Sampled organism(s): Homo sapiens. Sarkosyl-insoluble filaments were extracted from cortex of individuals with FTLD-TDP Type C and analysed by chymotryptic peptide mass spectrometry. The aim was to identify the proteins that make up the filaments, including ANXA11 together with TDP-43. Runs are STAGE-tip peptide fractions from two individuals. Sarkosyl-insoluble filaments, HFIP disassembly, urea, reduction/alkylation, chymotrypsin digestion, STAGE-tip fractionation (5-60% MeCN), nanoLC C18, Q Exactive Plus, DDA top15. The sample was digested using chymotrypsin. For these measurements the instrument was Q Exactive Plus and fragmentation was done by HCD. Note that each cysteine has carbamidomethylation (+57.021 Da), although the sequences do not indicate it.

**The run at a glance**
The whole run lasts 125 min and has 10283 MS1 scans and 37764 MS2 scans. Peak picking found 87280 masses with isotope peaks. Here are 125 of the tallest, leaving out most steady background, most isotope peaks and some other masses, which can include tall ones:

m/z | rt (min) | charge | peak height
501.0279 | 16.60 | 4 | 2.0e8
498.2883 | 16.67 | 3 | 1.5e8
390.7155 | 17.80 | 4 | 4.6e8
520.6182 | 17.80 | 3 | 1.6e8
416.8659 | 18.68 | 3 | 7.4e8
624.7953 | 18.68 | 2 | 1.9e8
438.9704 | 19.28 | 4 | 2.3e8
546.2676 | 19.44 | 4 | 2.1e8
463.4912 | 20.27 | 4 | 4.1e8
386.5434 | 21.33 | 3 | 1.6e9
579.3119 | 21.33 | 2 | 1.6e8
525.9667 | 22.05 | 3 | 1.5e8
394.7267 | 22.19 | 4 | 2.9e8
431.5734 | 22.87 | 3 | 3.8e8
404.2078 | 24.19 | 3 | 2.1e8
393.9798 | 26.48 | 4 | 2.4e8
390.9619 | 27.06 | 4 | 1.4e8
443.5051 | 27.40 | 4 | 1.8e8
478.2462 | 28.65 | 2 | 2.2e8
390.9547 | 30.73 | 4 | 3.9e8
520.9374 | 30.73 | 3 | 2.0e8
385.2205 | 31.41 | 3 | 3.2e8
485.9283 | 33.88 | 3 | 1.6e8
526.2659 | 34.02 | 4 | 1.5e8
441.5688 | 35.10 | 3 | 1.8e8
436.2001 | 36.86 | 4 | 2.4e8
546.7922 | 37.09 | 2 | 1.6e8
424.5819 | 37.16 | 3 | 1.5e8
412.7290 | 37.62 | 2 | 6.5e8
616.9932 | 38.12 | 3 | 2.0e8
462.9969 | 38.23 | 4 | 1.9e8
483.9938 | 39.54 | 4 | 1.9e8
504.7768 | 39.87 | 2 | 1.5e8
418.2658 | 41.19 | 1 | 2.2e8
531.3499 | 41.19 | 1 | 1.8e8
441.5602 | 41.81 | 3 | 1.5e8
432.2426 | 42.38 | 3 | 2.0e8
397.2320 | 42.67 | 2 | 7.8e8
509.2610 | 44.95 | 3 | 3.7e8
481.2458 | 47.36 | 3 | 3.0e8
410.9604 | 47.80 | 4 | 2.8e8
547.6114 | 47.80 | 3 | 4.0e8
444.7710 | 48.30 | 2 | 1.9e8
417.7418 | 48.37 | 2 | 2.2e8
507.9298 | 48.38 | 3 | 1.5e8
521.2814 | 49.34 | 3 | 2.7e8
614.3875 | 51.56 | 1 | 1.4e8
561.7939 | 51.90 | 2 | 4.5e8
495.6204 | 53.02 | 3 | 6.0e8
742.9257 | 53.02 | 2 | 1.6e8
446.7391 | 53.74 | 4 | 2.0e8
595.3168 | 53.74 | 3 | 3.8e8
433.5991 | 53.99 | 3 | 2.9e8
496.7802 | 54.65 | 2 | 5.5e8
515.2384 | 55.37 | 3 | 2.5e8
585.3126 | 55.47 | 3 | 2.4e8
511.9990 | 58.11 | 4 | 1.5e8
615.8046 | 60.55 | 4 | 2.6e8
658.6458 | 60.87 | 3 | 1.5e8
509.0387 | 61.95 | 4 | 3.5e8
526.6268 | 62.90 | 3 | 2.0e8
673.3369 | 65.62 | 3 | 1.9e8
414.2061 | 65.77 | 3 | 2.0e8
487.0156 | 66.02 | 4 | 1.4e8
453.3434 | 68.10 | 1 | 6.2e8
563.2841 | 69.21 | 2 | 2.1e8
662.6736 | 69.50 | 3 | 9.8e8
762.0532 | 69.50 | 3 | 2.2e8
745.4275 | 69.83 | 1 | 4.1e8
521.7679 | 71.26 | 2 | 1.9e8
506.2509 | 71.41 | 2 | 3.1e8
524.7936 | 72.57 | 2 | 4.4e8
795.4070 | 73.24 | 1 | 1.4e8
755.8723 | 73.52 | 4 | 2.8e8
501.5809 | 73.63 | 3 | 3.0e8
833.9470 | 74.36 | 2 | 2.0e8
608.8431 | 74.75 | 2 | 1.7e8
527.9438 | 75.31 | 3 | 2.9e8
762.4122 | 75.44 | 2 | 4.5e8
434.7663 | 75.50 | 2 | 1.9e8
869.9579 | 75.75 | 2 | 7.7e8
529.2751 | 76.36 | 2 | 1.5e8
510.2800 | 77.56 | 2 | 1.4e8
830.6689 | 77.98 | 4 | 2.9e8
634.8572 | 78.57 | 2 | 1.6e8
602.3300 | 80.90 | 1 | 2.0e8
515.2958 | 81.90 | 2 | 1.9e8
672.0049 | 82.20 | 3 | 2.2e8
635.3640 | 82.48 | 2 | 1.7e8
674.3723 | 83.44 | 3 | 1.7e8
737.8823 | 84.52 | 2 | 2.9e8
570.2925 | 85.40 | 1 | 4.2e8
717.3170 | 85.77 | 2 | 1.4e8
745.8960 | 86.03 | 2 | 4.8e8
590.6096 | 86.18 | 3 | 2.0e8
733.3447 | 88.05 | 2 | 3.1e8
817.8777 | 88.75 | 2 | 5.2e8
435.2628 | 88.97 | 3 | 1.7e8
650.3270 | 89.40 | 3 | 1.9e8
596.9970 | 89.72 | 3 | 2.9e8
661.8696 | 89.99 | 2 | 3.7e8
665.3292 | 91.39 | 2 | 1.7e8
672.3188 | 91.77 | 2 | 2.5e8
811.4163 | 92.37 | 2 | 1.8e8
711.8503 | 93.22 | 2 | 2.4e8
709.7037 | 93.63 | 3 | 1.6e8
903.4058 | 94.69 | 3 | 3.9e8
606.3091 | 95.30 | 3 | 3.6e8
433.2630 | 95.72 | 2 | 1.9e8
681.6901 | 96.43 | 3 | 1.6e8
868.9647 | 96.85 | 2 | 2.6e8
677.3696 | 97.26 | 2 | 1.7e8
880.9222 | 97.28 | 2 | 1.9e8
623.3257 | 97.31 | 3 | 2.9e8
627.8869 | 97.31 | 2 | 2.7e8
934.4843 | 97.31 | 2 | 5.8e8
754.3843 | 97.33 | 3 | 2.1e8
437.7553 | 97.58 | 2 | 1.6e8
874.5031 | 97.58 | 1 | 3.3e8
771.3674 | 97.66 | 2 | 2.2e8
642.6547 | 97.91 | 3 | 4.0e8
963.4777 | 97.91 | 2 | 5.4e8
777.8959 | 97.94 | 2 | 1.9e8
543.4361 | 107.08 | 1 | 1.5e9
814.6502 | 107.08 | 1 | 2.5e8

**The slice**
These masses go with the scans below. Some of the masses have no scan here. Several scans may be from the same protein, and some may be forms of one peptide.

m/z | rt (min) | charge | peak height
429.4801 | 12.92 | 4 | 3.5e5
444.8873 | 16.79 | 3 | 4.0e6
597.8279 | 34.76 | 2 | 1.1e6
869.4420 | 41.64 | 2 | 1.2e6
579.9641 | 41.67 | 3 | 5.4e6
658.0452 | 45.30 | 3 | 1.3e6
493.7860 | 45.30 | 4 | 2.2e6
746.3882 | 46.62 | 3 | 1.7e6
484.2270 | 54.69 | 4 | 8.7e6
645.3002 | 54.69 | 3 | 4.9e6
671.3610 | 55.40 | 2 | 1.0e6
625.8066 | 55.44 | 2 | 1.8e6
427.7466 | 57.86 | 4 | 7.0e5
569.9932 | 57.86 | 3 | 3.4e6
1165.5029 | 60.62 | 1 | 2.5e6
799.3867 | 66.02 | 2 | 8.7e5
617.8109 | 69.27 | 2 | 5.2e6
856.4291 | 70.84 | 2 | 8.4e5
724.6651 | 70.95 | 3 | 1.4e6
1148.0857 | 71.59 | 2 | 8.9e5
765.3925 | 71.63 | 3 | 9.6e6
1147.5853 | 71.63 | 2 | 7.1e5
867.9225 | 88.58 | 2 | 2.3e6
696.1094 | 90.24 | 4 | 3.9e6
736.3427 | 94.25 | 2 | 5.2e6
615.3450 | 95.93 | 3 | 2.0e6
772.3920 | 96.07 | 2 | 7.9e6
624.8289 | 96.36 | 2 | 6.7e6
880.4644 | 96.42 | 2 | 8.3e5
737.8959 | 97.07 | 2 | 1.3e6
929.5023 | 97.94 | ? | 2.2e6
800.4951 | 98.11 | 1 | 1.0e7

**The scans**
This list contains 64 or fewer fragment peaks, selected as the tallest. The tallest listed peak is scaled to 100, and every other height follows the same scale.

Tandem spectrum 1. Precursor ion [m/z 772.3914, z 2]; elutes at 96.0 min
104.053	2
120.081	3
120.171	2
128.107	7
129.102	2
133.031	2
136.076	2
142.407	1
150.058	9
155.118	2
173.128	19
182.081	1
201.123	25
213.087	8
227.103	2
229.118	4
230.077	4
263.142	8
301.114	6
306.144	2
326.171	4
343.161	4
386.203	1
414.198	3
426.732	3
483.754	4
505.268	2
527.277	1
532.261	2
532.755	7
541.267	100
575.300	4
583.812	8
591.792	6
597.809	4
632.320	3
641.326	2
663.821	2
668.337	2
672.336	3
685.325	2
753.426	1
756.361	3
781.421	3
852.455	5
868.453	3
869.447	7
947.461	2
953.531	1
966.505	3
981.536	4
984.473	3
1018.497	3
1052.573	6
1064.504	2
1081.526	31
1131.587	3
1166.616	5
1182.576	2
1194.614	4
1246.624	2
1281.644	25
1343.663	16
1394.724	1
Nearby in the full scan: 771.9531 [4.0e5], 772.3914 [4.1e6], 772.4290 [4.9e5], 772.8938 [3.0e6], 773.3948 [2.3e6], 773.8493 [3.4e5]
Best match: VTPDLARDLANDIM
Assignment confidence: 0.99
Source protein: AP-3 complex subunit delta-1 (AP3D1, O14617)
Fragment annotation:
- b12, 1281.644
- b2, 201.123
- a2, 173.128
- y12, 1343.663
- y1, 150.058
- b11²⁺, 583.812
- y2, 263.142
- b10, 1052.573
- internal AND, 301.114
- b11, 1166.616
- b9, 981.536
- internal NDI, 343.161
- b11-NH3²⁺, 575.300
- internal PDL, 326.171
- y12²⁺, 672.336
- b12-H2O²⁺, 632.320
- y10, 1131.587
- y9, 1018.497
- b8, 868.453
- internal DLAN, 414.198
- b12²⁺, 641.326
- internal PDLARD, 668.337
- immonium M, 104.053
- y8, 947.461
- y12-NH3²⁺, 663.821
- b7, 753.426
- b13, 1394.724

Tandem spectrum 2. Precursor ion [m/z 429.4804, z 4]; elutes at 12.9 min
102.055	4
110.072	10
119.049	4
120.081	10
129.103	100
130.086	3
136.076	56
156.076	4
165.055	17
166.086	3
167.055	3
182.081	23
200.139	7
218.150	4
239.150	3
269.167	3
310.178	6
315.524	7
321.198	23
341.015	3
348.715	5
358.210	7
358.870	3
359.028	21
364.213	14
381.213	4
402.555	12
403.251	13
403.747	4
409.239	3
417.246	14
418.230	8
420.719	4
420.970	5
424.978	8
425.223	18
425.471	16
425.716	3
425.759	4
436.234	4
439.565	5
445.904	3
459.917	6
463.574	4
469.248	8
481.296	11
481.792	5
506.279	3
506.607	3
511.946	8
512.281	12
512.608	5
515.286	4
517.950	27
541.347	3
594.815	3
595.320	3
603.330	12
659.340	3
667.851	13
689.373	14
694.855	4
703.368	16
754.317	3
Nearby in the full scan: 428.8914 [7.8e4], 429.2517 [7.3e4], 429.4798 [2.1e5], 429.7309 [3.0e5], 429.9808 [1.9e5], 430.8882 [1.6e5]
Best match: VRGIRNHKEDEAKY
Assignment confidence: 0.99
Source protein: AP-3 complex subunit delta-1 (AP3D1, O14617)
Fragment annotation:
- immonium Y, 136.076
- y1, 182.081
- b8³⁺, 321.198
- p-NH3⁴⁺, 425.223
- b12²⁺, 703.368
- p-NH3⁴⁺ 13C, 425.471
- b7²⁺, 417.246
- b9³⁺, 364.213
- b11²⁺, 667.851
- b10²⁺, 603.330
- b13³⁺ 13C, 512.281
- b10³⁺, 402.555
- b8²⁺, 481.296
- immonium H, 110.072
- b2-NH3²⁺, 120.081
- p-H2O⁴⁺, 424.978
- b12³⁺, 469.248
- b13³⁺, 511.946
- internal AK, 200.139
- y2, 310.178
- b6²⁺, 348.715
- b12-NH3²⁺, 694.855
- immonium E, 102.055
- y3, 381.213
- b11-NH3²⁺, 659.340
- b2-NH3, 239.150
- b10-NH3²⁺ 13C, 595.320
- b10-NH3²⁺, 594.815

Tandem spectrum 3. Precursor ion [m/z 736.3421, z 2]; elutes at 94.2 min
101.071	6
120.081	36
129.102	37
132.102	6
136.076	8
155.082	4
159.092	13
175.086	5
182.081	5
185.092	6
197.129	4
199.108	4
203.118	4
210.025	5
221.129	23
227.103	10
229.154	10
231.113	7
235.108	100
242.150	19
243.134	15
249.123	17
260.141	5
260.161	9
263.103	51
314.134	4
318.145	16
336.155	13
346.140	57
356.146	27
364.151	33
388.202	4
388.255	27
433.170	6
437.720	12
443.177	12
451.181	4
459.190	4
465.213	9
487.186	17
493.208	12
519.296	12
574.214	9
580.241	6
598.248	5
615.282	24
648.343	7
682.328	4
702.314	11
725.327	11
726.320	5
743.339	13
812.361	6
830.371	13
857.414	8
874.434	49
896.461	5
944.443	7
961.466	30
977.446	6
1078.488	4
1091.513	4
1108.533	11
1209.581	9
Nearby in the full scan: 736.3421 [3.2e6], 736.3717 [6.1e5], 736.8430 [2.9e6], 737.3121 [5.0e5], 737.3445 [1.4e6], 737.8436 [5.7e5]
Best match: DFTFSPEEMKQL
Assignment confidence: 0.99
Source protein: Aldo-keto reductase family 1 member A1 (AKR1A1, P14550)
Fragment annotation:
- a2, 235.108
- b3-H2O, 346.140
- b2, 263.103
- y7, 874.434
- immonium F, 120.081
- b3, 364.151
- y8, 961.466
- internal PEE, 356.146
- y3, 388.255
- internal PEEMK, 615.282
- internal FT-CO, 221.129
- y2-H2O, 242.150
- internal PEEM, 487.186
- internal FT, 249.123
- y2-NH3, 243.134
- a3, 336.155
- internal PEEMKQ, 743.339
- b4-H2O, 493.208
- internal SPEE, 443.177
- y4, 519.296
- y7²⁺, 437.720
- y9, 1108.533
- internal PE, 227.103
- y10, 1209.581
- y2, 260.161
- y7-NH3, 857.414
- internal FT-H2O, 231.113
- y5, 648.343
- y8-NH3, 944.443
- b5-H2O, 580.241
- immonium Q, 101.071
- y1, 132.102
- internal SP, 185.092
- b5, 598.248
- internal MK, 260.141
- internal MKQ, 388.202
- y9-NH3, 1091.513
- internal PE-CO, 199.108
- internal SPE, 314.134

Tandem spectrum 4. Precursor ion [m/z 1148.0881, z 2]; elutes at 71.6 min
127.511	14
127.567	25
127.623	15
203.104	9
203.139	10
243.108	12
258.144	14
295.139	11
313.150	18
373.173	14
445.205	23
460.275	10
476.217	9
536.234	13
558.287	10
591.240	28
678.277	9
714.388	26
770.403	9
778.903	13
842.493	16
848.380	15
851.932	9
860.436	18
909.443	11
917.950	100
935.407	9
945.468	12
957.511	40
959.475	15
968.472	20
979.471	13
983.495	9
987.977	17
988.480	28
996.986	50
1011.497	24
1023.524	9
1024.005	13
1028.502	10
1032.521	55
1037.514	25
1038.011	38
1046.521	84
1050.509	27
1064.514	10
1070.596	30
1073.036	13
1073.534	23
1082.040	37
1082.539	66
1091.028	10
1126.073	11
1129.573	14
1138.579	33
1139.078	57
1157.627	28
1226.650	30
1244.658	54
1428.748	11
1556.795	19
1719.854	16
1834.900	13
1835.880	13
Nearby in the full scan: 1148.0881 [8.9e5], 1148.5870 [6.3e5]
Best match: TTNQIRKDLSSPSQYDTGVAL at M+1
Assignment confidence: 0.99
Source protein: AP-3 complex subunit delta-1 (AP3D1, O14617)
Fragment annotation:
- b16²⁺, 917.950
- b19²⁺, 1046.521
- b20²⁺ 13C, 1082.539
- p-NH3²⁺, 1139.078
- b11, 1244.658
- b18²⁺, 996.986
- b8, 957.511
- b19-NH3²⁺, 1038.011
- b20²⁺, 1082.040
- p-H2O²⁺, 1138.579
- b9, 1070.596
- b11-H2O, 1226.650
- internal PSQYD, 591.240
- b10, 1157.627
- b18-NH3²⁺, 988.480
- y10, 1050.509
- b6, 714.388
- b19-H2O²⁺, 1037.514
- b4, 445.205
- b20-NH3²⁺, 1073.534
- b17²⁺, 968.472
- b14, 1556.795
- internal PSQ, 313.150
- b15²⁺, 860.436
- b18-H2O²⁺, 987.977
- b7, 842.493
- b15, 1719.854
- b17-H2O²⁺, 959.475
- internal DTGV, 373.173
- internal TGV, 258.144
- b14²⁺, 778.903
- b16, 1834.900
- b20-H2O²⁺, 1073.036
- internal NQ, 243.108
- b16-NH3²⁺, 909.443
- internal PSQ-H2O, 295.139
- b13, 1428.748
- y5, 460.275
- b5, 558.287
- y2, 203.139
- b15-NH3²⁺, 851.932
- internal PSQY, 476.217
- b2, 203.104

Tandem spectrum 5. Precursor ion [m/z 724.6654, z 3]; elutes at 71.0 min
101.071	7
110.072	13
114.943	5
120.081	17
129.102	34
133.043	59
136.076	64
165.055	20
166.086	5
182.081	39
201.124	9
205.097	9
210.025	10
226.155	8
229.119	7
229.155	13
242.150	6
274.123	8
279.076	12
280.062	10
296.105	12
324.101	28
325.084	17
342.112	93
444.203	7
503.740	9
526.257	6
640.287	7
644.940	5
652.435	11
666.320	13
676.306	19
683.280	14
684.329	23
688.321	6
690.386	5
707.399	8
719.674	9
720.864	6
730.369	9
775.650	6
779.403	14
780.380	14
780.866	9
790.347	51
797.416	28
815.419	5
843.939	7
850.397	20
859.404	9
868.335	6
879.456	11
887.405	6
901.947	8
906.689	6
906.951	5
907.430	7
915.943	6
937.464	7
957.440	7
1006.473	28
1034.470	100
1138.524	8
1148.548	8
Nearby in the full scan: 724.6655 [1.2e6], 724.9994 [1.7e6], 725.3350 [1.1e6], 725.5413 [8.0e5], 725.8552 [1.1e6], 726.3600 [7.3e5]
Best match: AFERGDNPFPKNADGTICY
Assignment confidence: 0.90
Source protein: Aldo-keto reductase family 1 member A1 (AKR1A1, P14550)
Fragment annotation:
- b9, 1034.470
- y2, 342.112
- immonium Y, 136.076
- immonium C(cam), 133.043
- b7, 790.347
- y1, 182.081
- a9, 1006.473
- y2-H2O, 324.101
- b16-H2O²⁺, 850.397
- b6, 676.306
- immonium F, 120.081
- b16²⁺, 859.404
- y10, 1138.524
- internal IC, 274.123
- internal PK, 226.155
- b17-NH3²⁺, 907.430
- b8²⁺, 444.203
- b17²⁺, 915.943
- b8, 887.405

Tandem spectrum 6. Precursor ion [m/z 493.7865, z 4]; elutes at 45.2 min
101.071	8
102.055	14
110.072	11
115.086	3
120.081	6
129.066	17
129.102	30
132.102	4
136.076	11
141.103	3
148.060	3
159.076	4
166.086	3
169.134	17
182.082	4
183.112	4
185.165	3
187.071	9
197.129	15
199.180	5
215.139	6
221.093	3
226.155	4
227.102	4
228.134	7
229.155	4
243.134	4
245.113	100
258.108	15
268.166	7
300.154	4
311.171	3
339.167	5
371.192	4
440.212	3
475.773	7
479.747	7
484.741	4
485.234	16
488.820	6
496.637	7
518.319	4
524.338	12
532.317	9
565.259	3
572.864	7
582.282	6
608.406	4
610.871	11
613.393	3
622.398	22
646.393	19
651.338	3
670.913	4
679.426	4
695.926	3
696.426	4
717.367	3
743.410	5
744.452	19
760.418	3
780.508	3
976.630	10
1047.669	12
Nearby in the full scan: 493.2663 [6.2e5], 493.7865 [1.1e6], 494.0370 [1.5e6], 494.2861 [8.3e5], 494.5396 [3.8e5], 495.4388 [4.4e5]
Best match: AGELNPVAPKAQKKVPVPE
Assignment confidence: 0.99
Source protein: AP-3 complex subunit delta-1 (AP3D1, O14617)
Fragment annotation:
- y2, 245.113
- y12²⁺, 646.393
- y14²⁺, 744.452
- internal PV-CO, 169.134
- b2, 129.066
- b5, 485.234
- b3, 258.108
- internal PV, 197.129
- immonium E, 102.055
- y11²⁺, 610.871
- internal GE, 187.071
- a2, 101.071
- y14³⁺, 496.637
- internal LN, 228.134
- internal PVA, 268.166
- b6, 582.282
- internal EL-CO, 215.139
- internal EL, 243.134
- internal GE-CO, 159.076
- y2-H2O, 227.102
- internal GEL, 300.154
- internal PK, 226.155
- b4, 371.192
- y13²⁺ 13C, 696.426
- y1, 148.060
- b6-NH3, 565.259
- internal NPV, 311.171
- y13²⁺, 695.926

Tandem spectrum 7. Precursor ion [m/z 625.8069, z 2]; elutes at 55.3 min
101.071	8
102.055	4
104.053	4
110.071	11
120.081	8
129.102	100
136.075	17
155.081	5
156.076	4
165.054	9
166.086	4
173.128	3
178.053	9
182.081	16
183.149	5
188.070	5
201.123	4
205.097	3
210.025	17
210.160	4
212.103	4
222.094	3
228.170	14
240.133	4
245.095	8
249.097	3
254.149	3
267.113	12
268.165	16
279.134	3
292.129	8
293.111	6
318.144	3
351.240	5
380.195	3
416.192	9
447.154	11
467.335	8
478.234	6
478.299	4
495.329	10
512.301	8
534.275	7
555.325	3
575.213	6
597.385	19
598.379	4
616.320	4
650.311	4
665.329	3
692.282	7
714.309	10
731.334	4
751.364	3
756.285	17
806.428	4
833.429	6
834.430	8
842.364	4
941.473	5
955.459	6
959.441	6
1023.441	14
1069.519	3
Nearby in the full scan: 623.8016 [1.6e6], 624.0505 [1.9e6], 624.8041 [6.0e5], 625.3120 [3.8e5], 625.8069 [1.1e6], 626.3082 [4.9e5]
Best match: KVPGLPM[Oxidation]SDQY
Assignment confidence: 0.90
Source protein: AP-3 complex subunit delta-1 (AP3D1, O14617)
Fragment annotation:
- immonium Y, 136.075
- y6, 756.285
- internal PGL, 268.165
- y1, 182.081
- b2, 228.170
- y9, 1023.441
- internal PM[Oxidation]SD, 447.154
- b5, 495.329
- a5, 467.335
- immonium Q, 101.071
- y2-H2O, 292.129
- y6-CH4SO, 692.282
- y9-CH4SO, 959.441
- y2-NH3, 293.111
- internal PM[Oxidation]SDQ, 575.213
- b9, 941.473
- b5-NH3, 478.299
- immonium M, 104.053
- b2-H2O, 210.160
- internal VPG, 254.149

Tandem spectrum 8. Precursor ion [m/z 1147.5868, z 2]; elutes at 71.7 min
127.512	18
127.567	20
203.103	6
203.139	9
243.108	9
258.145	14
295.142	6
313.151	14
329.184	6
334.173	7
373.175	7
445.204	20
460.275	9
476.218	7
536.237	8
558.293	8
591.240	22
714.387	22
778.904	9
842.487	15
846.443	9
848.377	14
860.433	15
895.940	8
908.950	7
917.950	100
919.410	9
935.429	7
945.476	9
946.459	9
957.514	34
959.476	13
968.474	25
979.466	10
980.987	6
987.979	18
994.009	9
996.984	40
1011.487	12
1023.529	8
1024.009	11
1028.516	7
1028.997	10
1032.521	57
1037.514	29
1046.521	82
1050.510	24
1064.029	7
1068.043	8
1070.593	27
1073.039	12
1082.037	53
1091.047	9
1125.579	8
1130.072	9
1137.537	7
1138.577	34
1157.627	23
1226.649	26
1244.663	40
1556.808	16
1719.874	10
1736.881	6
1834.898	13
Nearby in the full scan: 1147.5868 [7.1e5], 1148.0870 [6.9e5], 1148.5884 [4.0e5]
Best match: TTNQIRKDLSSPSQYDTGVAL
Assignment confidence: 0.99
Source protein: AP-3 complex subunit delta-1 (AP3D1, O14617)
Fragment annotation:
- b16²⁺, 917.950
- b19²⁺, 1046.521
- b20²⁺, 1082.037
- b18²⁺, 996.984
- b11, 1244.663
- p-H2O²⁺, 1138.577
- b8, 957.514
- b19-H2O²⁺, 1037.514
- b9, 1070.593
- b11-H2O, 1226.649
- b17²⁺, 968.474
- y10, 1050.510
- b10, 1157.627
- internal PSQYD, 591.240
- b6, 714.387
- b4, 445.204
- b18-H2O²⁺, 987.979
- b14, 1556.808
- b15²⁺, 860.433
- b7, 842.487
- internal PSQ, 313.151
- internal TGV, 258.145
- b16, 1834.898
- b17-H2O²⁺, 959.476
- b20-H2O²⁺, 1073.039
- b15, 1719.874
- y5, 460.275
- y2, 203.139
- internal NQ, 243.108
- b14²⁺, 778.904
- b5, 558.293
- b16-H2O²⁺, 908.950
- y11, 1137.537
- internal DTGV, 373.175
- internal PSQ-H2O, 295.142
- internal TGVA, 329.184
- b2, 203.103
- y16, 1736.881

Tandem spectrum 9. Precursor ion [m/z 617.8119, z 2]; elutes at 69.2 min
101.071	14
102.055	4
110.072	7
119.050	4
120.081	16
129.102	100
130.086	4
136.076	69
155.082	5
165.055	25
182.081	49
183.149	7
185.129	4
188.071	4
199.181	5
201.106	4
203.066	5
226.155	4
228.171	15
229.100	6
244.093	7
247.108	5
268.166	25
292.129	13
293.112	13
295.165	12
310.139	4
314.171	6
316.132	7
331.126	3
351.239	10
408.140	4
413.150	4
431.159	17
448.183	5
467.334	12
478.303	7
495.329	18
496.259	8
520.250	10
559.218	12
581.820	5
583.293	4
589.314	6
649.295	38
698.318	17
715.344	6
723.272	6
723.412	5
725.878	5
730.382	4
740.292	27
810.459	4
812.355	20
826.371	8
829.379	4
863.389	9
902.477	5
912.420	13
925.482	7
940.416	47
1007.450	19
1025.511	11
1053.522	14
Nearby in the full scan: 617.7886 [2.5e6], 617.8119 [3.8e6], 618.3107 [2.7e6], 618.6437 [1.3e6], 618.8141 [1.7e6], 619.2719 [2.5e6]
Compared with scan 7, this peptide measures about 15.99 Da lighter. The peaks in common include scan 7's b2, b5 and y1. Shifted by that mass: that scan's b9 to 925.482, y6 to 740.292, y9 to 1007.450.
Best match: KVPGLPMSDQY
Assignment confidence: 0.99
Source protein: AP-3 complex subunit delta-1 (AP3D1, O14617)
Fragment annotation:
- immonium Y, 136.076
- y1, 182.081
- y6, 740.292
- internal PGL, 268.166
- y9, 1007.450
- b5, 495.329
- internal PMSD, 431.159
- b2, 228.171
- immonium Q, 101.071
- y2-H2O, 292.129
- y2-NH3, 293.112
- a5, 467.334
- internal PMSDQ, 559.218
- internal PGLPM, 496.259
- b9, 925.482
- internal PMS, 316.132
- b5-NH3, 478.303
- y6-NH3, 723.272
- y2, 310.139
- internal PGLPMS, 583.293
- y3-NH3, 408.140
- b8, 810.459
- internal SDQ, 331.126

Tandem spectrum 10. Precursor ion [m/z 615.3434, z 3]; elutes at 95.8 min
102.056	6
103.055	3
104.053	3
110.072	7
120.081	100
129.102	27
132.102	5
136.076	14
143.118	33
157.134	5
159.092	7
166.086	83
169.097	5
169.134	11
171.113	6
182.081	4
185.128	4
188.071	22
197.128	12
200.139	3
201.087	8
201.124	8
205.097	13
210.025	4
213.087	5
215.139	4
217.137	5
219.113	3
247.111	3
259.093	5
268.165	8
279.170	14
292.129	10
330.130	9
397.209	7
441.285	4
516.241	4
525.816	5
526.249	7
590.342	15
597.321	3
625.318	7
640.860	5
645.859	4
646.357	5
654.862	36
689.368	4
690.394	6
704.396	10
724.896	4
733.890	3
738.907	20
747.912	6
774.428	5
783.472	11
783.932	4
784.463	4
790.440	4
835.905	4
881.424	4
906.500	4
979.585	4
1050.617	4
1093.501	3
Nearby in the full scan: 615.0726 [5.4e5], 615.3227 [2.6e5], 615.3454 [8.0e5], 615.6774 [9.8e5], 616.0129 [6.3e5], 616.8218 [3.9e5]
Best match: KLQAKDVPVAEEVSALF
Assignment confidence: 0.99
Source protein: AP-3 complex subunit delta-1 (AP3D1, O14617)
Fragment annotation:
- immonium F, 120.081
- y1, 166.086
- b12²⁺, 654.862
- internal VA-CO, 143.118
- b14-H2O²⁺, 738.907
- b11²⁺, 590.342
- y2, 279.170
- internal VP, 197.128
- internal VP-CO, 169.134
- b7, 783.472
- b13²⁺, 704.396
- internal AEE, 330.130
- internal PVA, 268.165
- internal AE, 201.087
- internal PVAE, 397.209
- internal PVAEEV, 625.318
- internal PVAEE, 526.249
- immonium E, 102.056
- internal VA, 171.113
- b14²⁺, 747.912
- internal EE, 259.093
- internal AL-CO, 157.134
- b12-H2O²⁺ 13C, 646.357
- b15-H2O²⁺, 774.428
- b10²⁺, 525.816
- internal AL, 185.128
- b12-H2O²⁺, 645.859
- b4, 441.285
- b9, 979.585
- internal AK, 200.139

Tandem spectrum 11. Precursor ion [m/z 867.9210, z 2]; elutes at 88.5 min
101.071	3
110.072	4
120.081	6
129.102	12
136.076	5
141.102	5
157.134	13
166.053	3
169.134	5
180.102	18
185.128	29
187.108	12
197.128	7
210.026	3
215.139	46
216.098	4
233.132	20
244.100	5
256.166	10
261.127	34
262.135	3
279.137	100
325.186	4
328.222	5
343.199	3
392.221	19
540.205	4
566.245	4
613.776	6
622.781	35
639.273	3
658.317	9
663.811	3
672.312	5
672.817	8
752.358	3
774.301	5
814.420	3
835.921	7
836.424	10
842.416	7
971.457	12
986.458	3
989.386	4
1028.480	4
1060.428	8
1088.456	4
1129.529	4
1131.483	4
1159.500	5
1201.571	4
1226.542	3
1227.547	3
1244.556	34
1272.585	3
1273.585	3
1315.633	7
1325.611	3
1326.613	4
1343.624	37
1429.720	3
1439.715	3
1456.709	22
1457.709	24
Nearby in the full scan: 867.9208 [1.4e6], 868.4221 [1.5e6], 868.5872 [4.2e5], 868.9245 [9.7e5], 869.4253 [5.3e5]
Best match: LAASQSFHEGTDVIM[Oxidation]L
Assignment confidence: 0.99
Source protein: AP-3 complex subunit delta-1 (AP3D1, O14617)
Fragment annotation:
- y2, 279.137
- y2-CH4SO, 215.139
- b13, 1343.624
- b12²⁺, 622.781
- y2-H2O, 261.127
- b12, 1244.556
- b2, 185.128
- b14 13C, 1457.709
- b14, 1456.709
- y3, 392.221
- a2, 157.134
- b9, 971.457
- p-CH4SO²⁺ 13C, 836.424
- b3, 256.166
- b13²⁺ 13C, 672.817
- p-CH4SO²⁺, 835.921
- b8, 842.416
- a13, 1315.633
- immonium F, 120.081
- b12-H2O²⁺, 613.776
- b13²⁺, 672.312
- y3-CH4SO, 328.222
- immonium H, 110.072
- b11, 1129.529
- b10, 1028.480
- b13-H2O 13C, 1326.613
- internal SQ, 216.098
- b4-H2O, 325.186
- b13-H2O, 1325.611
- a8, 814.420
- b12-H2O 13C, 1227.547
- b12-H2O, 1226.542
- immonium Q, 101.071
- b4, 343.199

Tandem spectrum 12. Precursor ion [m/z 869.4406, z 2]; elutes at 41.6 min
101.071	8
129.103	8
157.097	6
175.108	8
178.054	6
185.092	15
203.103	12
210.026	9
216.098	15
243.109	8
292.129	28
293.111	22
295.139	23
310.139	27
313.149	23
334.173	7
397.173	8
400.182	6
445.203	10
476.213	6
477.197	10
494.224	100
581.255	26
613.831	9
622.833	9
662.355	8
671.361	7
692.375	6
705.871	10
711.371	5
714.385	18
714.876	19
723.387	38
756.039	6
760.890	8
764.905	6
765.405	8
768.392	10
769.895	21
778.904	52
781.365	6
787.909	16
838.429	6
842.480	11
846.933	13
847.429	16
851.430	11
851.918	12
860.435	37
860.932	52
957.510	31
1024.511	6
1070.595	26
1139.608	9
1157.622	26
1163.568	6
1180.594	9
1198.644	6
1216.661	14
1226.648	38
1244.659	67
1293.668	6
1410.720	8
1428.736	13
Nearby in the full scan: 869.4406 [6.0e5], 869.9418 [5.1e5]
Compared with scan 8, the neutral mass is about 556.29 Da lighter. The peaks in common include that scan's b4, b6, b7, b8, b9, b10, b11 and b14²⁺. Shifted by that mass: that scan's y10 to 494.224 (y4 here), y11 to 581.255 (y5 here), y16 to 1180.594 (y10 here).
Best match: TTNQIRKDLSSPSQY
Assignment confidence: 0.99
Source protein: AP-3 complex subunit delta-1 (AP3D1, O14617)
Fragment annotation:
- y4, 494.224
- b11, 1244.659
- b14²⁺, 778.904
- p-NH3²⁺, 860.932
- b11-H2O, 1226.648
- p-H2O²⁺, 860.435
- b8, 957.510
- y2-H2O, 292.129
- y2, 310.139
- b10, 1157.622
- y5, 581.255
- b9, 1070.595
- internal PSQ-H2O, 295.139
- internal PSQ, 313.149
- y2-NH3, 293.111
- b14-H2O²⁺, 769.895
- b13²⁺, 714.876
- b6, 714.385
- internal TN, 216.098
- b2-H2O, 185.092
- a11, 1216.661
- b13, 1428.736
- b2, 203.103
- b7, 842.480
- y13²⁺, 768.392
- b4, 445.203
- b13-H2O²⁺, 705.871
- y4-NH3, 477.197
- y10, 1180.594
- b10-H2O, 1139.608
- b11²⁺, 622.833
- b11-H2O²⁺, 613.831
- a2, 175.108
- y3, 397.173
- internal NQ, 243.109
- b13-H2O, 1410.720
- immonium Q, 101.071
- b12-H2O²⁺, 662.355
- b12²⁺, 671.361
- y7, 781.365
- y4-H2O, 476.213
- y11, 1293.668
- y10-NH3, 1163.568
- internal SPSQ, 400.182
- y12²⁺, 711.371

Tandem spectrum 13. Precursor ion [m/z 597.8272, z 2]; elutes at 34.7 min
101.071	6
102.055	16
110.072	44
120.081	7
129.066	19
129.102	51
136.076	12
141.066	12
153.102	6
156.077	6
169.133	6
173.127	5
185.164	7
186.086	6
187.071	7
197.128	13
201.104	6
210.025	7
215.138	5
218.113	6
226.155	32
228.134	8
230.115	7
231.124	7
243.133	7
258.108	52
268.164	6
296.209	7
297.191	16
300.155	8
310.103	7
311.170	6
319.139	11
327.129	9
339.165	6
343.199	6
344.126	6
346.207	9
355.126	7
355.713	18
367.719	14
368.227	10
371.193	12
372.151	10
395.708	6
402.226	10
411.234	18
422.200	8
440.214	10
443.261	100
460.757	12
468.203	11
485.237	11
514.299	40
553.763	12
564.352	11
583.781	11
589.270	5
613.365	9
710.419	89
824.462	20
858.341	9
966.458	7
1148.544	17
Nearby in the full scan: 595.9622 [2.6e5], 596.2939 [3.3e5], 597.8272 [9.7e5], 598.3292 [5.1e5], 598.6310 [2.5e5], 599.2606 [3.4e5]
Against scan 6, the neutral mass is about 777.48 Da lighter. The peaks in common include that scan's b2, b3, b4 and b5. Moved by the same mass, divided by the ion's charge: that scan's y14²⁺ to 355.713 (y7²⁺ here).
Best match: AGELNPVAPKAQ
Assignment confidence: 0.99
Source protein: AP-3 complex subunit delta-1 (AP3D1, O14617)
Fragment annotation:
- y4, 443.261
- y7, 710.419
- b3, 258.108
- y5, 514.299
- internal PK, 226.155
- y8, 824.462
- b2, 129.066
- y7²⁺, 355.713
- internal APK, 297.191
- immonium E, 102.055
- internal PV, 197.128
- b4, 371.193
- internal PVAPKA, 564.352
- b5, 485.237
- internal APKA, 368.227
- y6, 613.365
- y3, 346.207
- internal GEL, 300.155
- internal LN, 228.134
- internal GE, 187.071
- a3, 230.115
- internal EL, 243.133
- y2, 218.113
- a2, 101.071
- a4, 343.199
- internal PVA, 268.164
- internal PV-CO, 169.133
- internal NPV, 311.170
- internal EL-CO, 215.138

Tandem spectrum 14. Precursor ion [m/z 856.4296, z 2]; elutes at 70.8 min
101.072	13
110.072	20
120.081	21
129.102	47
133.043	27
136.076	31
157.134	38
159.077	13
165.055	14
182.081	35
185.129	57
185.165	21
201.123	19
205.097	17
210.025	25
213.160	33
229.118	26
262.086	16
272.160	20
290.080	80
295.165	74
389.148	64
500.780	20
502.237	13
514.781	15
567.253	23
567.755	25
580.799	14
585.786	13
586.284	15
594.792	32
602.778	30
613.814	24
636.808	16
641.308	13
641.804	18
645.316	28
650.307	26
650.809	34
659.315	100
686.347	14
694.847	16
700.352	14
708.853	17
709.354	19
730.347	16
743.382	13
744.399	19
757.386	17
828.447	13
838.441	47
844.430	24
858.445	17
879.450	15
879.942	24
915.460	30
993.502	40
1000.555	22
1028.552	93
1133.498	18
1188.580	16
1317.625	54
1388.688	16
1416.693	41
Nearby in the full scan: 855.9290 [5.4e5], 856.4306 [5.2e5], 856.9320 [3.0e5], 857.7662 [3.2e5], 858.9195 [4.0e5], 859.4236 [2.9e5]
Best match: LASSTQRNGICEVLY at M+1
Assignment confidence: 0.99
Source protein: AP-3 complex subunit delta-1 (AP3D1, O14617)
Fragment annotation:
- b12²⁺, 659.315
- b10, 1028.552
- internal CE, 290.080
- y2, 295.165
- internal CEV, 389.148
- b2, 185.129
- b12, 1317.625
- b13, 1416.693
- a2, 157.134
- y1, 182.081
- b12-NH3²⁺, 650.809
- internal VL, 213.160
- b11²⁺, 594.792
- immonium Y, 136.076
- b9, 915.460
- immonium C(cam), 133.043
- b12-H2O²⁺, 650.307
- internal EV, 229.118
- a10, 1000.555
- internal VL-CO, 185.165
- b3, 272.160
- internal EV-CO, 201.123
- b13²⁺ 13C, 709.354
- b7, 744.399
- b8, 858.445
- b13²⁺, 708.853
- internal CE-CO, 262.086
- b11, 1188.580
- a13, 1388.688
- b10²⁺, 514.781
- b11-NH3²⁺, 586.284
- immonium Q, 101.072
- internal ICEV, 502.237
- b11-H2O²⁺, 585.786
- internal AS, 159.077

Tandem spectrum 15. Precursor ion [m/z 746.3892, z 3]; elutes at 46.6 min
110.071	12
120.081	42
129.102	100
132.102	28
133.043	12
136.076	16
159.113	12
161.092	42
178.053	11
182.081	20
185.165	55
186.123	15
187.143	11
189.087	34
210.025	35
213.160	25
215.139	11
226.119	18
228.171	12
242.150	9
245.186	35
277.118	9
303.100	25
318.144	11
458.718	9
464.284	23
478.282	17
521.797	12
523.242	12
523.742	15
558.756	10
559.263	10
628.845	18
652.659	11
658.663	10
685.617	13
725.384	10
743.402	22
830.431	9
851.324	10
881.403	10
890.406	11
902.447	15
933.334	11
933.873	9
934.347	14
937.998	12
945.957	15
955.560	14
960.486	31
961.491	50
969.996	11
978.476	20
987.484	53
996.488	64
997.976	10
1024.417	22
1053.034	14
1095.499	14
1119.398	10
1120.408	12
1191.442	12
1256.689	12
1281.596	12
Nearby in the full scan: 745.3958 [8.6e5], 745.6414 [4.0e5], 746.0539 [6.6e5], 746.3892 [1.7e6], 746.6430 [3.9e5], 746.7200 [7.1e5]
Best match: LVKKGENSVSVDGKCSDSTLL at M+1
Assignment confidence: 0.90
Source protein: AP-3 complex subunit delta-1 (AP3D1, O14617)
Fragment annotation:
- b19²⁺, 996.488
- a2, 185.165
- b19-H2O²⁺, 987.484
- y2, 245.186
- y1, 132.102
- b2, 213.160
- b12²⁺, 628.845
- b9²⁺, 478.282
- b18²⁺, 945.957
- b17²⁺, 902.447
- b20²⁺, 1053.034
- y10, 1095.499
- b9, 955.560
- immonium C(cam), 133.043
- y12, 1281.596
- b10²⁺, 521.797
- b12, 1256.689

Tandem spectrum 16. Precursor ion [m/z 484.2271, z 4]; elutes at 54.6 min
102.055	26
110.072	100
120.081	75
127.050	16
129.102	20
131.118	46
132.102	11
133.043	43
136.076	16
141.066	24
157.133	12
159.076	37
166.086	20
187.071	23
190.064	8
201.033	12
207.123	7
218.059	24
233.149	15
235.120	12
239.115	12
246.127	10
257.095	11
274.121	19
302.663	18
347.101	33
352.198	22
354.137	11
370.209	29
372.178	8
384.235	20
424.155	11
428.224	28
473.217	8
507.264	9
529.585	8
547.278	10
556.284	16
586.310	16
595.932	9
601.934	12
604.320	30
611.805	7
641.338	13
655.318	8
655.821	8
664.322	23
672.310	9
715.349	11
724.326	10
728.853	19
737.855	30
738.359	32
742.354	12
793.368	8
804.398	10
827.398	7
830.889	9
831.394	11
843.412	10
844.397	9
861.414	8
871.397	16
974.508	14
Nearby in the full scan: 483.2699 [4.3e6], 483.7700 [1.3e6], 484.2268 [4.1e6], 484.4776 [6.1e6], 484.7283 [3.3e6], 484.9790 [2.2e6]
Best match: ICGEFSEHLQEPHHTL
Assignment confidence: 0.99
Source protein: AP-3 complex subunit delta-1 (AP3D1, O14617)
Fragment annotation:
- immonium H, 110.072
- immonium F, 120.081
- immonium C(cam), 133.043
- internal GE-CO, 159.076
- internal CGE, 347.101
- y12²⁺ 13C, 738.359
- y12²⁺, 737.855
- y5, 604.320
- y3, 370.209
- immonium E, 102.055
- internal CG, 218.059
- internal GE, 187.071
- y11²⁺, 664.322
- y3-H2O, 352.198
- y12-H2O²⁺, 728.853
- b2, 274.121
- y5²⁺, 302.663
- y5-H2O, 586.310
- y9²⁺, 556.284
- y2, 233.149
- y8, 974.508
- internal HT, 239.115
- internal PH, 235.120
- y6-H2O, 715.349
- y1, 132.102
- y14²⁺ 13C, 831.394
- internal SEH, 354.137
- a2, 246.127
- y9-H2O²⁺, 547.278
- y7-H2O, 843.412
- y14²⁺, 830.889
- y7-NH3, 844.397
- y4, 507.264
- y11-H2O²⁺ 13C, 655.821
- y11-H2O²⁺, 655.318
- internal PHH, 372.178
- y7, 861.414
- internal CG-CO, 190.064
- y13-H2O²⁺, 793.368
- y10-H2O²⁺, 611.805
- internal PH-CO, 207.123

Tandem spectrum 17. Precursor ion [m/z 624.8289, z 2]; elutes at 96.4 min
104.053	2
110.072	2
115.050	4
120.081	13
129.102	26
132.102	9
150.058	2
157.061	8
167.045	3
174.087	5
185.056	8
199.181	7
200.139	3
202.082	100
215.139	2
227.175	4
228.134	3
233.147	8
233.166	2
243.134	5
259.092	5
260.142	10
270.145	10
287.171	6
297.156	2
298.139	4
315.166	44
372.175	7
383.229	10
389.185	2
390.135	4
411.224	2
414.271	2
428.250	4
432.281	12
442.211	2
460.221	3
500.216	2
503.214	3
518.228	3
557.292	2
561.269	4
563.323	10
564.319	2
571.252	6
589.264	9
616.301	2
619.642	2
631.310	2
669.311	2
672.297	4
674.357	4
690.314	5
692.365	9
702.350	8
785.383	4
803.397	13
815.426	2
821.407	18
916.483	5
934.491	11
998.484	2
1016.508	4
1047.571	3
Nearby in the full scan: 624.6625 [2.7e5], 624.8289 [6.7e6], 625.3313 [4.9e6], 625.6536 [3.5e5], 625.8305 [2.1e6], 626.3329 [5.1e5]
Best match: SNLLEEMKATL
Assignment confidence: 0.99
Source protein: AP-3 complex subunit delta-1 (AP3D1, O14617)
Fragment annotation:
- b2, 202.082
- b3, 315.166
- y7, 821.407
- y7-H2O, 803.397
- y4, 432.281
- y8, 934.491
- y5, 563.323
- internal MK, 260.142
- y6, 692.365
- y1, 132.102
- b2-NH3, 185.056
- y2, 233.147
- internal LEE, 372.175
- internal LL-CO, 199.181
- a3, 287.171
- internal LE, 243.134
- a2, 174.087
- y8-H2O, 916.483
- internal EE, 259.092
- y6-H2O, 674.357
- b4, 428.250
- internal LL, 227.175
- b9, 1016.508
- b3-NH3, 298.139
- internal EEM, 390.135
- internal EMKA, 460.221
- internal LEEM, 503.214
- internal KA, 200.139
- internal EEMK, 518.228
- y9, 1047.571
- internal NL, 228.134
- b3-H2O, 297.156
- y2-H2O, 215.139
- internal EMK, 389.185
- b5, 557.292
- immonium M, 104.053
- y4-H2O, 414.271
- b4-NH3, 411.224
- b6-NH3, 669.311

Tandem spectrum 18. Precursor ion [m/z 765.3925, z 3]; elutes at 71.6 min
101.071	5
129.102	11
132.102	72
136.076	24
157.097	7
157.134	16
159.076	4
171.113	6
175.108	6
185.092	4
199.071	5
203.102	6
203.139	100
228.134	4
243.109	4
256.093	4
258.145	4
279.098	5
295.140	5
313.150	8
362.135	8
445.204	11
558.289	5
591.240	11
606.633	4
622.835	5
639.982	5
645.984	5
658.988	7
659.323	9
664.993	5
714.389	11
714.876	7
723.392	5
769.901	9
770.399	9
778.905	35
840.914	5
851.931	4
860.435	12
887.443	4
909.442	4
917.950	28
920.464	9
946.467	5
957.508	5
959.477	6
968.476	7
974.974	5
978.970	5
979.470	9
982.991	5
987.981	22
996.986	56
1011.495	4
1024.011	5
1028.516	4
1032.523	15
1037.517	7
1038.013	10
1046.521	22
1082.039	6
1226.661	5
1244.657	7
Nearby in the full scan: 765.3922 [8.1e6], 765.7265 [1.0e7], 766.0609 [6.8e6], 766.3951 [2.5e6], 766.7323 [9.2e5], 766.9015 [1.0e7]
The same neutral mass as scan 8, in a different charge state and at about the same time. Recurring here: that scan's b14²⁺, b15²⁺, b16²⁺, b17²⁺, b18²⁺, b19²⁺, b20²⁺ and y2.
Best match: TTNQIRKDLSSPSQYDTGVAL
Assignment confidence: 0.99
Source protein: AP-3 complex subunit delta-1 (AP3D1, O14617)
Fragment annotation:
- y2, 203.139
- y1, 132.102
- b18²⁺, 996.986
- b14²⁺, 778.905
- b16²⁺, 917.950
- immonium Y, 136.076
- b19²⁺, 1046.521
- b18-H2O²⁺, 987.981
- b15²⁺, 860.435
- internal GV-CO, 129.102
- b4, 445.204
- internal PSQYD, 591.240
- b6, 714.389
- b19-NH3²⁺, 1038.013
- b14-NH3²⁺, 770.399
- b14-H2O²⁺, 769.901
- internal PSQ, 313.150
- b19-H2O²⁺, 1037.517
- b17²⁺, 968.476
- internal GV, 157.097
- b11, 1244.657
- b13²⁺, 714.876
- b2, 203.102
- b20²⁺, 1082.039
- b17-H2O²⁺, 959.477
- internal VA, 171.113
- a2, 175.108
- immonium Q, 101.071
- b11²⁺, 622.835
- b5, 558.289
- internal PSQ-H2O, 295.140
- b8, 957.508
- internal YD, 279.098
- b15-NH3²⁺, 851.931
- internal TG, 159.076
- b16-NH3²⁺, 909.442
- b2-H2O, 185.092
- internal TGV, 258.145
- internal NQ, 243.109
- internal GVA, 228.134

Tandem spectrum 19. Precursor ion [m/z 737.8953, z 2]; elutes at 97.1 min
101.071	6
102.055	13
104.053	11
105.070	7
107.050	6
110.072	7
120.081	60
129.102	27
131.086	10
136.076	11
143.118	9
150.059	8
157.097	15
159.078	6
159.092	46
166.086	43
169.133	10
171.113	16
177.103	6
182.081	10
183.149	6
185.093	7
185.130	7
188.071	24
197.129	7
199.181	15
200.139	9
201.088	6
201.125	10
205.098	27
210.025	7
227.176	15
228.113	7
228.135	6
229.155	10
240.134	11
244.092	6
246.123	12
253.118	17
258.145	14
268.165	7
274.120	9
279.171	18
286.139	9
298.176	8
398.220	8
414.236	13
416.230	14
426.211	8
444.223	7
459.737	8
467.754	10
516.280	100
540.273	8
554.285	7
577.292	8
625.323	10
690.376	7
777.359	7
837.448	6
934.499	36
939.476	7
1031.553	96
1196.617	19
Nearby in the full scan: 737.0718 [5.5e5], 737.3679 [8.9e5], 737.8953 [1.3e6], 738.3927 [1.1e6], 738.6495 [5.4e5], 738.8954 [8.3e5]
Compared with scan 10, this peptide measures about 369.23 Da lighter. Recurring here: that scan's y1 and y2. Moved by the same mass: that scan's b7 to 414.236 (b4 here).
Best match: AKDVPVAEEVSALF
Assignment confidence: 0.80
Other possibilities: another sequence or form - 0.20
Source protein: AP-3 complex subunit delta-1 (AP3D1, O14617), if the peptide is right
Fragment annotation:
- immonium F, 120.081
- y1, 166.086
- b12, 1196.617
- y2, 279.171
- immonium E, 102.055
- b4, 414.236
- b2, 200.139
- b9, 939.476
- b11-H2O²⁺, 554.285

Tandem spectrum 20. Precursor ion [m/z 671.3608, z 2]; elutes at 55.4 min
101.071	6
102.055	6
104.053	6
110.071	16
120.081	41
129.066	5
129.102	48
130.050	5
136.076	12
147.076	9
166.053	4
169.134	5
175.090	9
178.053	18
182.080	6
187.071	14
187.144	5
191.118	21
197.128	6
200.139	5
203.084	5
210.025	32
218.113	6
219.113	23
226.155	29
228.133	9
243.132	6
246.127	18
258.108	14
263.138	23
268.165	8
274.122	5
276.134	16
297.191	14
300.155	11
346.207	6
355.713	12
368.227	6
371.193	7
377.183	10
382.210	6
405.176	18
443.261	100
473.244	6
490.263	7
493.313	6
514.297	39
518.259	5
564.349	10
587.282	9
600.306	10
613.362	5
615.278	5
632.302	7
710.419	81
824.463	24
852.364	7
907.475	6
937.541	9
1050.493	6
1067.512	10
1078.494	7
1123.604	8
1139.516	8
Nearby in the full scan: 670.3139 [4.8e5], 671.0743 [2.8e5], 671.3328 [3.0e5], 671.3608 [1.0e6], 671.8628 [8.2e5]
Relative to scan 13, this peptide measures about 147.07 Da heavier. Recurring here: scan 13's y2, y3, y4, y5, y6, y7, y7²⁺ and y8. Moved by the same mass: that scan's b2 to 276.134 (b3 here), b3 to 405.176 (b4 here), b4 to 518.259 (b5 here), b5 to 632.302 (b6 here).
Best match: FAGELNPVAPKAQ
Assignment confidence: 0.99
Source protein: AP-3 complex subunit delta-1 (AP3D1, O14617)
Fragment annotation:
- y4, 443.261
- y7, 710.419
- immonium F, 120.081
- y5, 514.297
- internal PK, 226.155
- y8, 824.463
- b2, 219.113
- a2, 191.118
- b4, 405.176
- b3, 276.134
- internal APK, 297.191
- internal GE, 187.071
- internal AGE, 258.108
- y7²⁺, 355.713
- internal GEL, 300.155
- internal PVAPKA, 564.349
- a4, 377.183
- y9, 937.541
- y1, 147.076
- internal LN, 228.133
- y11, 1123.604
- internal PVA, 268.165
- internal AGEL, 371.193
- b6, 632.302
- a5, 490.263
- y2, 218.113
- immonium Q, 101.071
- internal APKA, 368.227
- y3, 346.207
- internal PV, 197.128
- internal NPVA, 382.210
- internal EL, 243.132
- immonium E, 102.055
- internal PVAPK, 493.313
- y1-H2O, 129.066
- b5, 518.259
- y6, 613.362
- y1-NH3, 130.050
- b6-NH3, 615.278
- internal KA, 200.139
- internal PV-CO, 169.134

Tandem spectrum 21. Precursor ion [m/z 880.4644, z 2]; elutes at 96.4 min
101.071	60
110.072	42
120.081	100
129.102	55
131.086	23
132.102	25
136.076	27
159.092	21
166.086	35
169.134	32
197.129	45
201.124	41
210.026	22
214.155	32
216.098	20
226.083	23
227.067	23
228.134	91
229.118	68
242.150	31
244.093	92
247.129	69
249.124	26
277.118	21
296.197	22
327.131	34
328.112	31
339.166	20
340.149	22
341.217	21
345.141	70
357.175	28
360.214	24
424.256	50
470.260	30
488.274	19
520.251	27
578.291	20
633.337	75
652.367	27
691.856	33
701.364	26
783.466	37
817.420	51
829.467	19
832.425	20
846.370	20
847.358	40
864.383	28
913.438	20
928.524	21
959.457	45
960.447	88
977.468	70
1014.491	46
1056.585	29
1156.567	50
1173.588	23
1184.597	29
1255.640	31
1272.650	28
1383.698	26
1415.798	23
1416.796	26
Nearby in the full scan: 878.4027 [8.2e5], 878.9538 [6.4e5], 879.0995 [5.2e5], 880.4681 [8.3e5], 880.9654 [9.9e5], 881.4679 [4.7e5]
Best match: QDTPGVEHIPVVQIDL
Assignment confidence: 0.99
Source protein: AP-3 complex subunit delta-1 (AP3D1, O14617)
Fragment annotation:
- b2, 244.093
- internal VQ, 228.134
- b9-NH3, 960.447
- internal PGVEHI, 633.337
- b3, 345.141
- b9, 977.468
- y2, 247.129
- y2-H2O, 229.118
- a1, 101.071
- internal PVVQ, 424.256
- b11-NH3, 1156.567
- internal PV, 197.129
- b9-H2O, 959.457
- immonium H, 110.072
- b8-NH3, 847.358
- y7, 783.466
- b3-H2O, 327.131
- b13-H2O²⁺, 691.856
- internal PV-CO, 169.134
- internal QI-CO, 214.155
- b3-NH3, 328.112
- internal QI, 242.150
- b12-NH3, 1255.640
- y4-H2O, 470.260
- b8, 864.383
- internal QID, 357.175
- b12, 1272.650
- internal PGVEH, 520.251
- internal PVVQID, 652.367
- y13 13C, 1416.796
- b13-NH3, 1383.698
- y1, 132.102
- y3, 360.214
- b2-H2O, 226.083
- b2-NH3, 227.067
- y13, 1415.798
- b11, 1173.588
- internal PVV, 296.197
- internal VQI, 341.217
- b8-H2O, 846.370
- a2, 216.098
- b11-H2O²⁺, 578.291
- y4, 488.274

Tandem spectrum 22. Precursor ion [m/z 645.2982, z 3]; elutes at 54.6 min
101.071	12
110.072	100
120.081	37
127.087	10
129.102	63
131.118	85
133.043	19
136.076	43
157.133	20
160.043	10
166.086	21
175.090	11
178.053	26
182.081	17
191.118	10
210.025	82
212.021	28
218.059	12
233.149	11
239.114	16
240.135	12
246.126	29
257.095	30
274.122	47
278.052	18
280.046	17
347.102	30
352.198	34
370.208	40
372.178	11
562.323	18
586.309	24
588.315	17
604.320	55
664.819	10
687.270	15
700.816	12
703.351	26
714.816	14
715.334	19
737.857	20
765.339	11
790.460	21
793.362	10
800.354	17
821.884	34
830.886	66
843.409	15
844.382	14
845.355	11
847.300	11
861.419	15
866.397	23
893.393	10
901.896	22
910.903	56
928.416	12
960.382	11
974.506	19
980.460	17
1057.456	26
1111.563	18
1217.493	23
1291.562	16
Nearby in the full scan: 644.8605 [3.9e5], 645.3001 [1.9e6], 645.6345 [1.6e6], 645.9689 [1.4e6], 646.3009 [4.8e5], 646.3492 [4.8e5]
The same neutral mass as scan 16, in a different charge state and at about the same time. Shared peaks include scan 16's b2, y2, y3, y5, y7, y8, y12²⁺ and y14²⁺.
Best match: ICGEFSEHLQEPHHTL
Assignment confidence: 0.99
Source protein: AP-3 complex subunit delta-1 (AP3D1, O14617)
Fragment annotation:
- immonium H, 110.072
- y14²⁺, 830.886
- y15²⁺, 910.903
- y5, 604.320
- b2, 274.122
- y3, 370.208
- immonium F, 120.081
- y3-H2O, 352.198
- y14-H2O²⁺, 821.884
- internal CGE, 347.102
- a2, 246.126
- y5-H2O, 586.309
- b15²⁺, 901.896
- y12²⁺, 737.857
- y8, 974.506
- immonium C(cam), 133.043
- y9, 1111.563
- internal HT, 239.114
- y7-H2O, 843.409
- y7, 861.419
- internal CG, 218.059
- immonium Q, 101.071
- y2, 233.149
- b8, 960.382
- internal PHH, 372.178
- b15-NH3²⁺, 893.393

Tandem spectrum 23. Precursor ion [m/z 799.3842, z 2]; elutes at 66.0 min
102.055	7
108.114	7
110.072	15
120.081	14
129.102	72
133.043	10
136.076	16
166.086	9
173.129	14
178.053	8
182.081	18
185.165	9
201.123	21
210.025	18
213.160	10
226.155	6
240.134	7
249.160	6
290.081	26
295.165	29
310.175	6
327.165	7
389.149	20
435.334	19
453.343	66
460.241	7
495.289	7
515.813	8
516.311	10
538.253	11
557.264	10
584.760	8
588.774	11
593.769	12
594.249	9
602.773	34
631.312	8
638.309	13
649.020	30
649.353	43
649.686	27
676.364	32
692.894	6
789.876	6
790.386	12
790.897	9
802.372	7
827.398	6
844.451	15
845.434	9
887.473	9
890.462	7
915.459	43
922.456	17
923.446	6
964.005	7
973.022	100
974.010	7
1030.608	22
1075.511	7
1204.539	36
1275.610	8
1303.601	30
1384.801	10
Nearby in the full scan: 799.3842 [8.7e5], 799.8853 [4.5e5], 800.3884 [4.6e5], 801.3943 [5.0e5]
Best match: ASSTQRNGICEVLY
Assignment confidence: 0.99
Source protein: AP-3 complex subunit delta-1 (AP3D1, O14617)
Fragment annotation:
- b9, 915.459
- b11, 1204.539
- b11²⁺, 602.773
- b12, 1303.601
- y2, 295.165
- internal CEV, 389.149
- y1, 182.081
- immonium Y, 136.076
- b11-H2O²⁺, 593.769
- p-H2O²⁺, 790.386
- b10²⁺, 538.253
- immonium C(cam), 133.043
- b11-NH3²⁺, 594.249
- a9, 887.473
- a12, 1275.610
- b6, 631.312
- b10, 1075.511
- immonium E, 102.055
- b8, 802.372

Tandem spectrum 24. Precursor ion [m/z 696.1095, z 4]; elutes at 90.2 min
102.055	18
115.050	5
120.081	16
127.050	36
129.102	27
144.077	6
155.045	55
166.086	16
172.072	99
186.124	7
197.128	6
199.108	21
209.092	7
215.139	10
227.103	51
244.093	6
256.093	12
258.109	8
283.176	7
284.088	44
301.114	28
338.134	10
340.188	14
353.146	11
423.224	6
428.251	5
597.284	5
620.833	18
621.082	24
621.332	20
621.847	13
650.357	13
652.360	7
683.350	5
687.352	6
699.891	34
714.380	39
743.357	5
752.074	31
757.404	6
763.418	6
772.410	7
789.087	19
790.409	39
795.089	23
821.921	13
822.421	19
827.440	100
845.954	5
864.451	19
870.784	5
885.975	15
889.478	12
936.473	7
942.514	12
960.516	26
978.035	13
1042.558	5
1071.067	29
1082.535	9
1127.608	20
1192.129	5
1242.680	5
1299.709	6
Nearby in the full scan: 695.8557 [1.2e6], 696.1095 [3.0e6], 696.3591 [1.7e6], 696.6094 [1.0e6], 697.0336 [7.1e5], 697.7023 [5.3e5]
Best match: GNEPEIGEALKEDVGPGKAVPREELF at M+1
Assignment confidence: 0.99
Source protein: Aldo-keto reductase family 1 member A1 (AKR1A1, P14550)
Fragment annotation:
- y23³⁺, 827.440
- b2, 172.072
- b2-NH3, 155.045
- internal EP, 227.103
- b3-NH3, 284.088
- y6, 790.409
- y20³⁺, 714.380
- y13²⁺, 699.891
- y21³⁺, 752.074
- y20²⁺, 1071.067
- b3, 301.114
- y8, 960.516
- y23⁴⁺ 13C, 621.082
- y22³⁺, 795.089
- internal EP-CO, 199.108
- y21²⁺, 1127.608
- y23⁴⁺ 13C2, 621.332
- y15²⁺ 13C, 822.421
- immonium E, 102.055
- y23⁴⁺, 620.833
- y1, 166.086
- immonium F, 120.081
- y16²⁺, 885.975
- internal PEI, 340.188
- y15²⁺, 821.921
- y18²⁺, 978.035
- y12²⁺, 650.357
- y11²⁺, 621.847
- y7, 889.478
- y17²⁺, 942.514
- internal GEA, 258.109
- internal GK, 186.124
- internal PGK, 283.176
- internal EP-H2O, 209.092
- y18³⁺, 652.360
- internal VP, 197.128
- y12, 1299.709
- internal NE, 244.093
- a2, 144.077
- y14²⁺, 757.404
- y19²⁺, 1042.558
- y11, 1242.680
- internal PEIGEA, 597.284
- y22²⁺, 1192.129

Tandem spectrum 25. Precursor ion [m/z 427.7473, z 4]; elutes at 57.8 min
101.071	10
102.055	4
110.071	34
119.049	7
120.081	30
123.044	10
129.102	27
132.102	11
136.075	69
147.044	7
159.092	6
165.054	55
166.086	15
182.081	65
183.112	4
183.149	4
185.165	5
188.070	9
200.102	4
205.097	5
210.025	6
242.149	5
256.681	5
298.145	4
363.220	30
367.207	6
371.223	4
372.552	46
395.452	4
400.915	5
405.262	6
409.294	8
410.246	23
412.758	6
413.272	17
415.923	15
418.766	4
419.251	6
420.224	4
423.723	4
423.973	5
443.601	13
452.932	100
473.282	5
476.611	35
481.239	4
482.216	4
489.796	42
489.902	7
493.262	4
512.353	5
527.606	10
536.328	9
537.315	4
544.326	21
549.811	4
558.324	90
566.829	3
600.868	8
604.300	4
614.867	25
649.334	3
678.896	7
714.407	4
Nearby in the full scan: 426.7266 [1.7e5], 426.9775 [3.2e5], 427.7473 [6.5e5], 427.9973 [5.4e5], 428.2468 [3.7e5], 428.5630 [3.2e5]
Best match: RPRVTTLPGHIQAVY
Assignment confidence: 0.99
Source protein: AP-3 complex subunit delta-1 (AP3D1, O14617)
Fragment annotation:
- b12³⁺, 452.932
- b10²⁺, 558.324
- immonium Y, 136.075
- y1, 182.081
- b10³⁺, 372.552
- b9²⁺, 489.796
- b13³⁺, 476.611
- immonium H, 110.071
- b11²⁺, 614.867
- b11³⁺, 410.246
- immonium Q, 101.071
- b12²⁺, 678.896
- b7²⁺, 412.758
- internal IQ, 242.149
- b13²⁺, 714.407
- internal QA, 200.102

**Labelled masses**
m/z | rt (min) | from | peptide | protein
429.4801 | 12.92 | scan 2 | VRGIRNHKEDEAKY | AP3D1
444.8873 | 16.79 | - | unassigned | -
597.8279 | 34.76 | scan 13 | AGELNPVAPKAQ | AP3D1
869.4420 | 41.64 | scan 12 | TTNQIRKDLSSPSQY | AP3D1
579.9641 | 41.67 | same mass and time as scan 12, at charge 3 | TTNQIRKDLSSPSQY | AP3D1
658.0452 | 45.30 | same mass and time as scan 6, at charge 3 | AGELNPVAPKAQKKVPVPE | AP3D1
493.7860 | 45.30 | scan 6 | AGELNPVAPKAQKKVPVPE | AP3D1
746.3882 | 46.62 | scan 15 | LVKKGENSVSVDGKCSDSTLL at M+1 | AP3D1
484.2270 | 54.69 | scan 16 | ICGEFSEHLQEPHHTL | AP3D1
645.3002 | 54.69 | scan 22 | ICGEFSEHLQEPHHTL | AP3D1
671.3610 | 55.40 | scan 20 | FAGELNPVAPKAQ | AP3D1
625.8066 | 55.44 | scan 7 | KVPGLPM[Oxidation]SDQY | AP3D1
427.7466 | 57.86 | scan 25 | RPRVTTLPGHIQAVY | AP3D1
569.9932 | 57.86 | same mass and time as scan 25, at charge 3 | RPRVTTLPGHIQAVY | AP3D1
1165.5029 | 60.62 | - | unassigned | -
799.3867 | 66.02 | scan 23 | ASSTQRNGICEVLY | AP3D1
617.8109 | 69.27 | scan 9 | KVPGLPMSDQY | AP3D1
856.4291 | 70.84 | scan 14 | LASSTQRNGICEVLY at M+1 | AP3D1
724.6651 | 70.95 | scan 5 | AFERGDNPFPKNADGTICY | AKR1A1
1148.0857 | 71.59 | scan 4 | TTNQIRKDLSSPSQYDTGVAL at M+1 | AP3D1
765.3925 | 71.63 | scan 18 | TTNQIRKDLSSPSQYDTGVAL | AP3D1
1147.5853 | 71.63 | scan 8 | TTNQIRKDLSSPSQYDTGVAL | AP3D1
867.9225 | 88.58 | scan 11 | LAASQSFHEGTDVIM[Oxidation]L | AP3D1
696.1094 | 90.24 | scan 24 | GNEPEIGEALKEDVGPGKAVPREELF at M+1 | AKR1A1
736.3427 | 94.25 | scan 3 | DFTFSPEEMKQL | AKR1A1
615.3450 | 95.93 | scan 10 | KLQAKDVPVAEEVSALF | AP3D1
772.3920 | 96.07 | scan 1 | VTPDLARDLANDIM | AP3D1
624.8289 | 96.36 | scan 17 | SNLLEEMKATL | AP3D1
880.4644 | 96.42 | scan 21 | QDTPGVEHIPVVQIDL | AP3D1
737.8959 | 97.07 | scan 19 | AKDVPVAEEVSALF (uncertain) | AP3D1, if the peptide is right
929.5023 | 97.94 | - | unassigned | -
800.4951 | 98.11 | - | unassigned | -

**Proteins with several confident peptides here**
- Scans 1, 2, 4, 6, 7, 8, 9, 10, 11, 12, 13, 14, 15, 16, 17, 18, 20, 21, 22, 23 and 25: 17 peptides of AP-3 complex subunit delta-1 (AP3D1, O14617). These scans cover residues 22-35, 96-132, 139-152, 469-483, 488-503, 508-522, 584-619, 694-709, 714-724 and 1119-1150 of its 1153 residues. Scan 19 may belong here too.
- Scans 3, 5 and 24: 3 peptides of Aldo-keto reductase family 1 member A1 (AKR1A1, P14550). These scans cover residues 51-76, 117-135 and 278-289 of its 325 residues.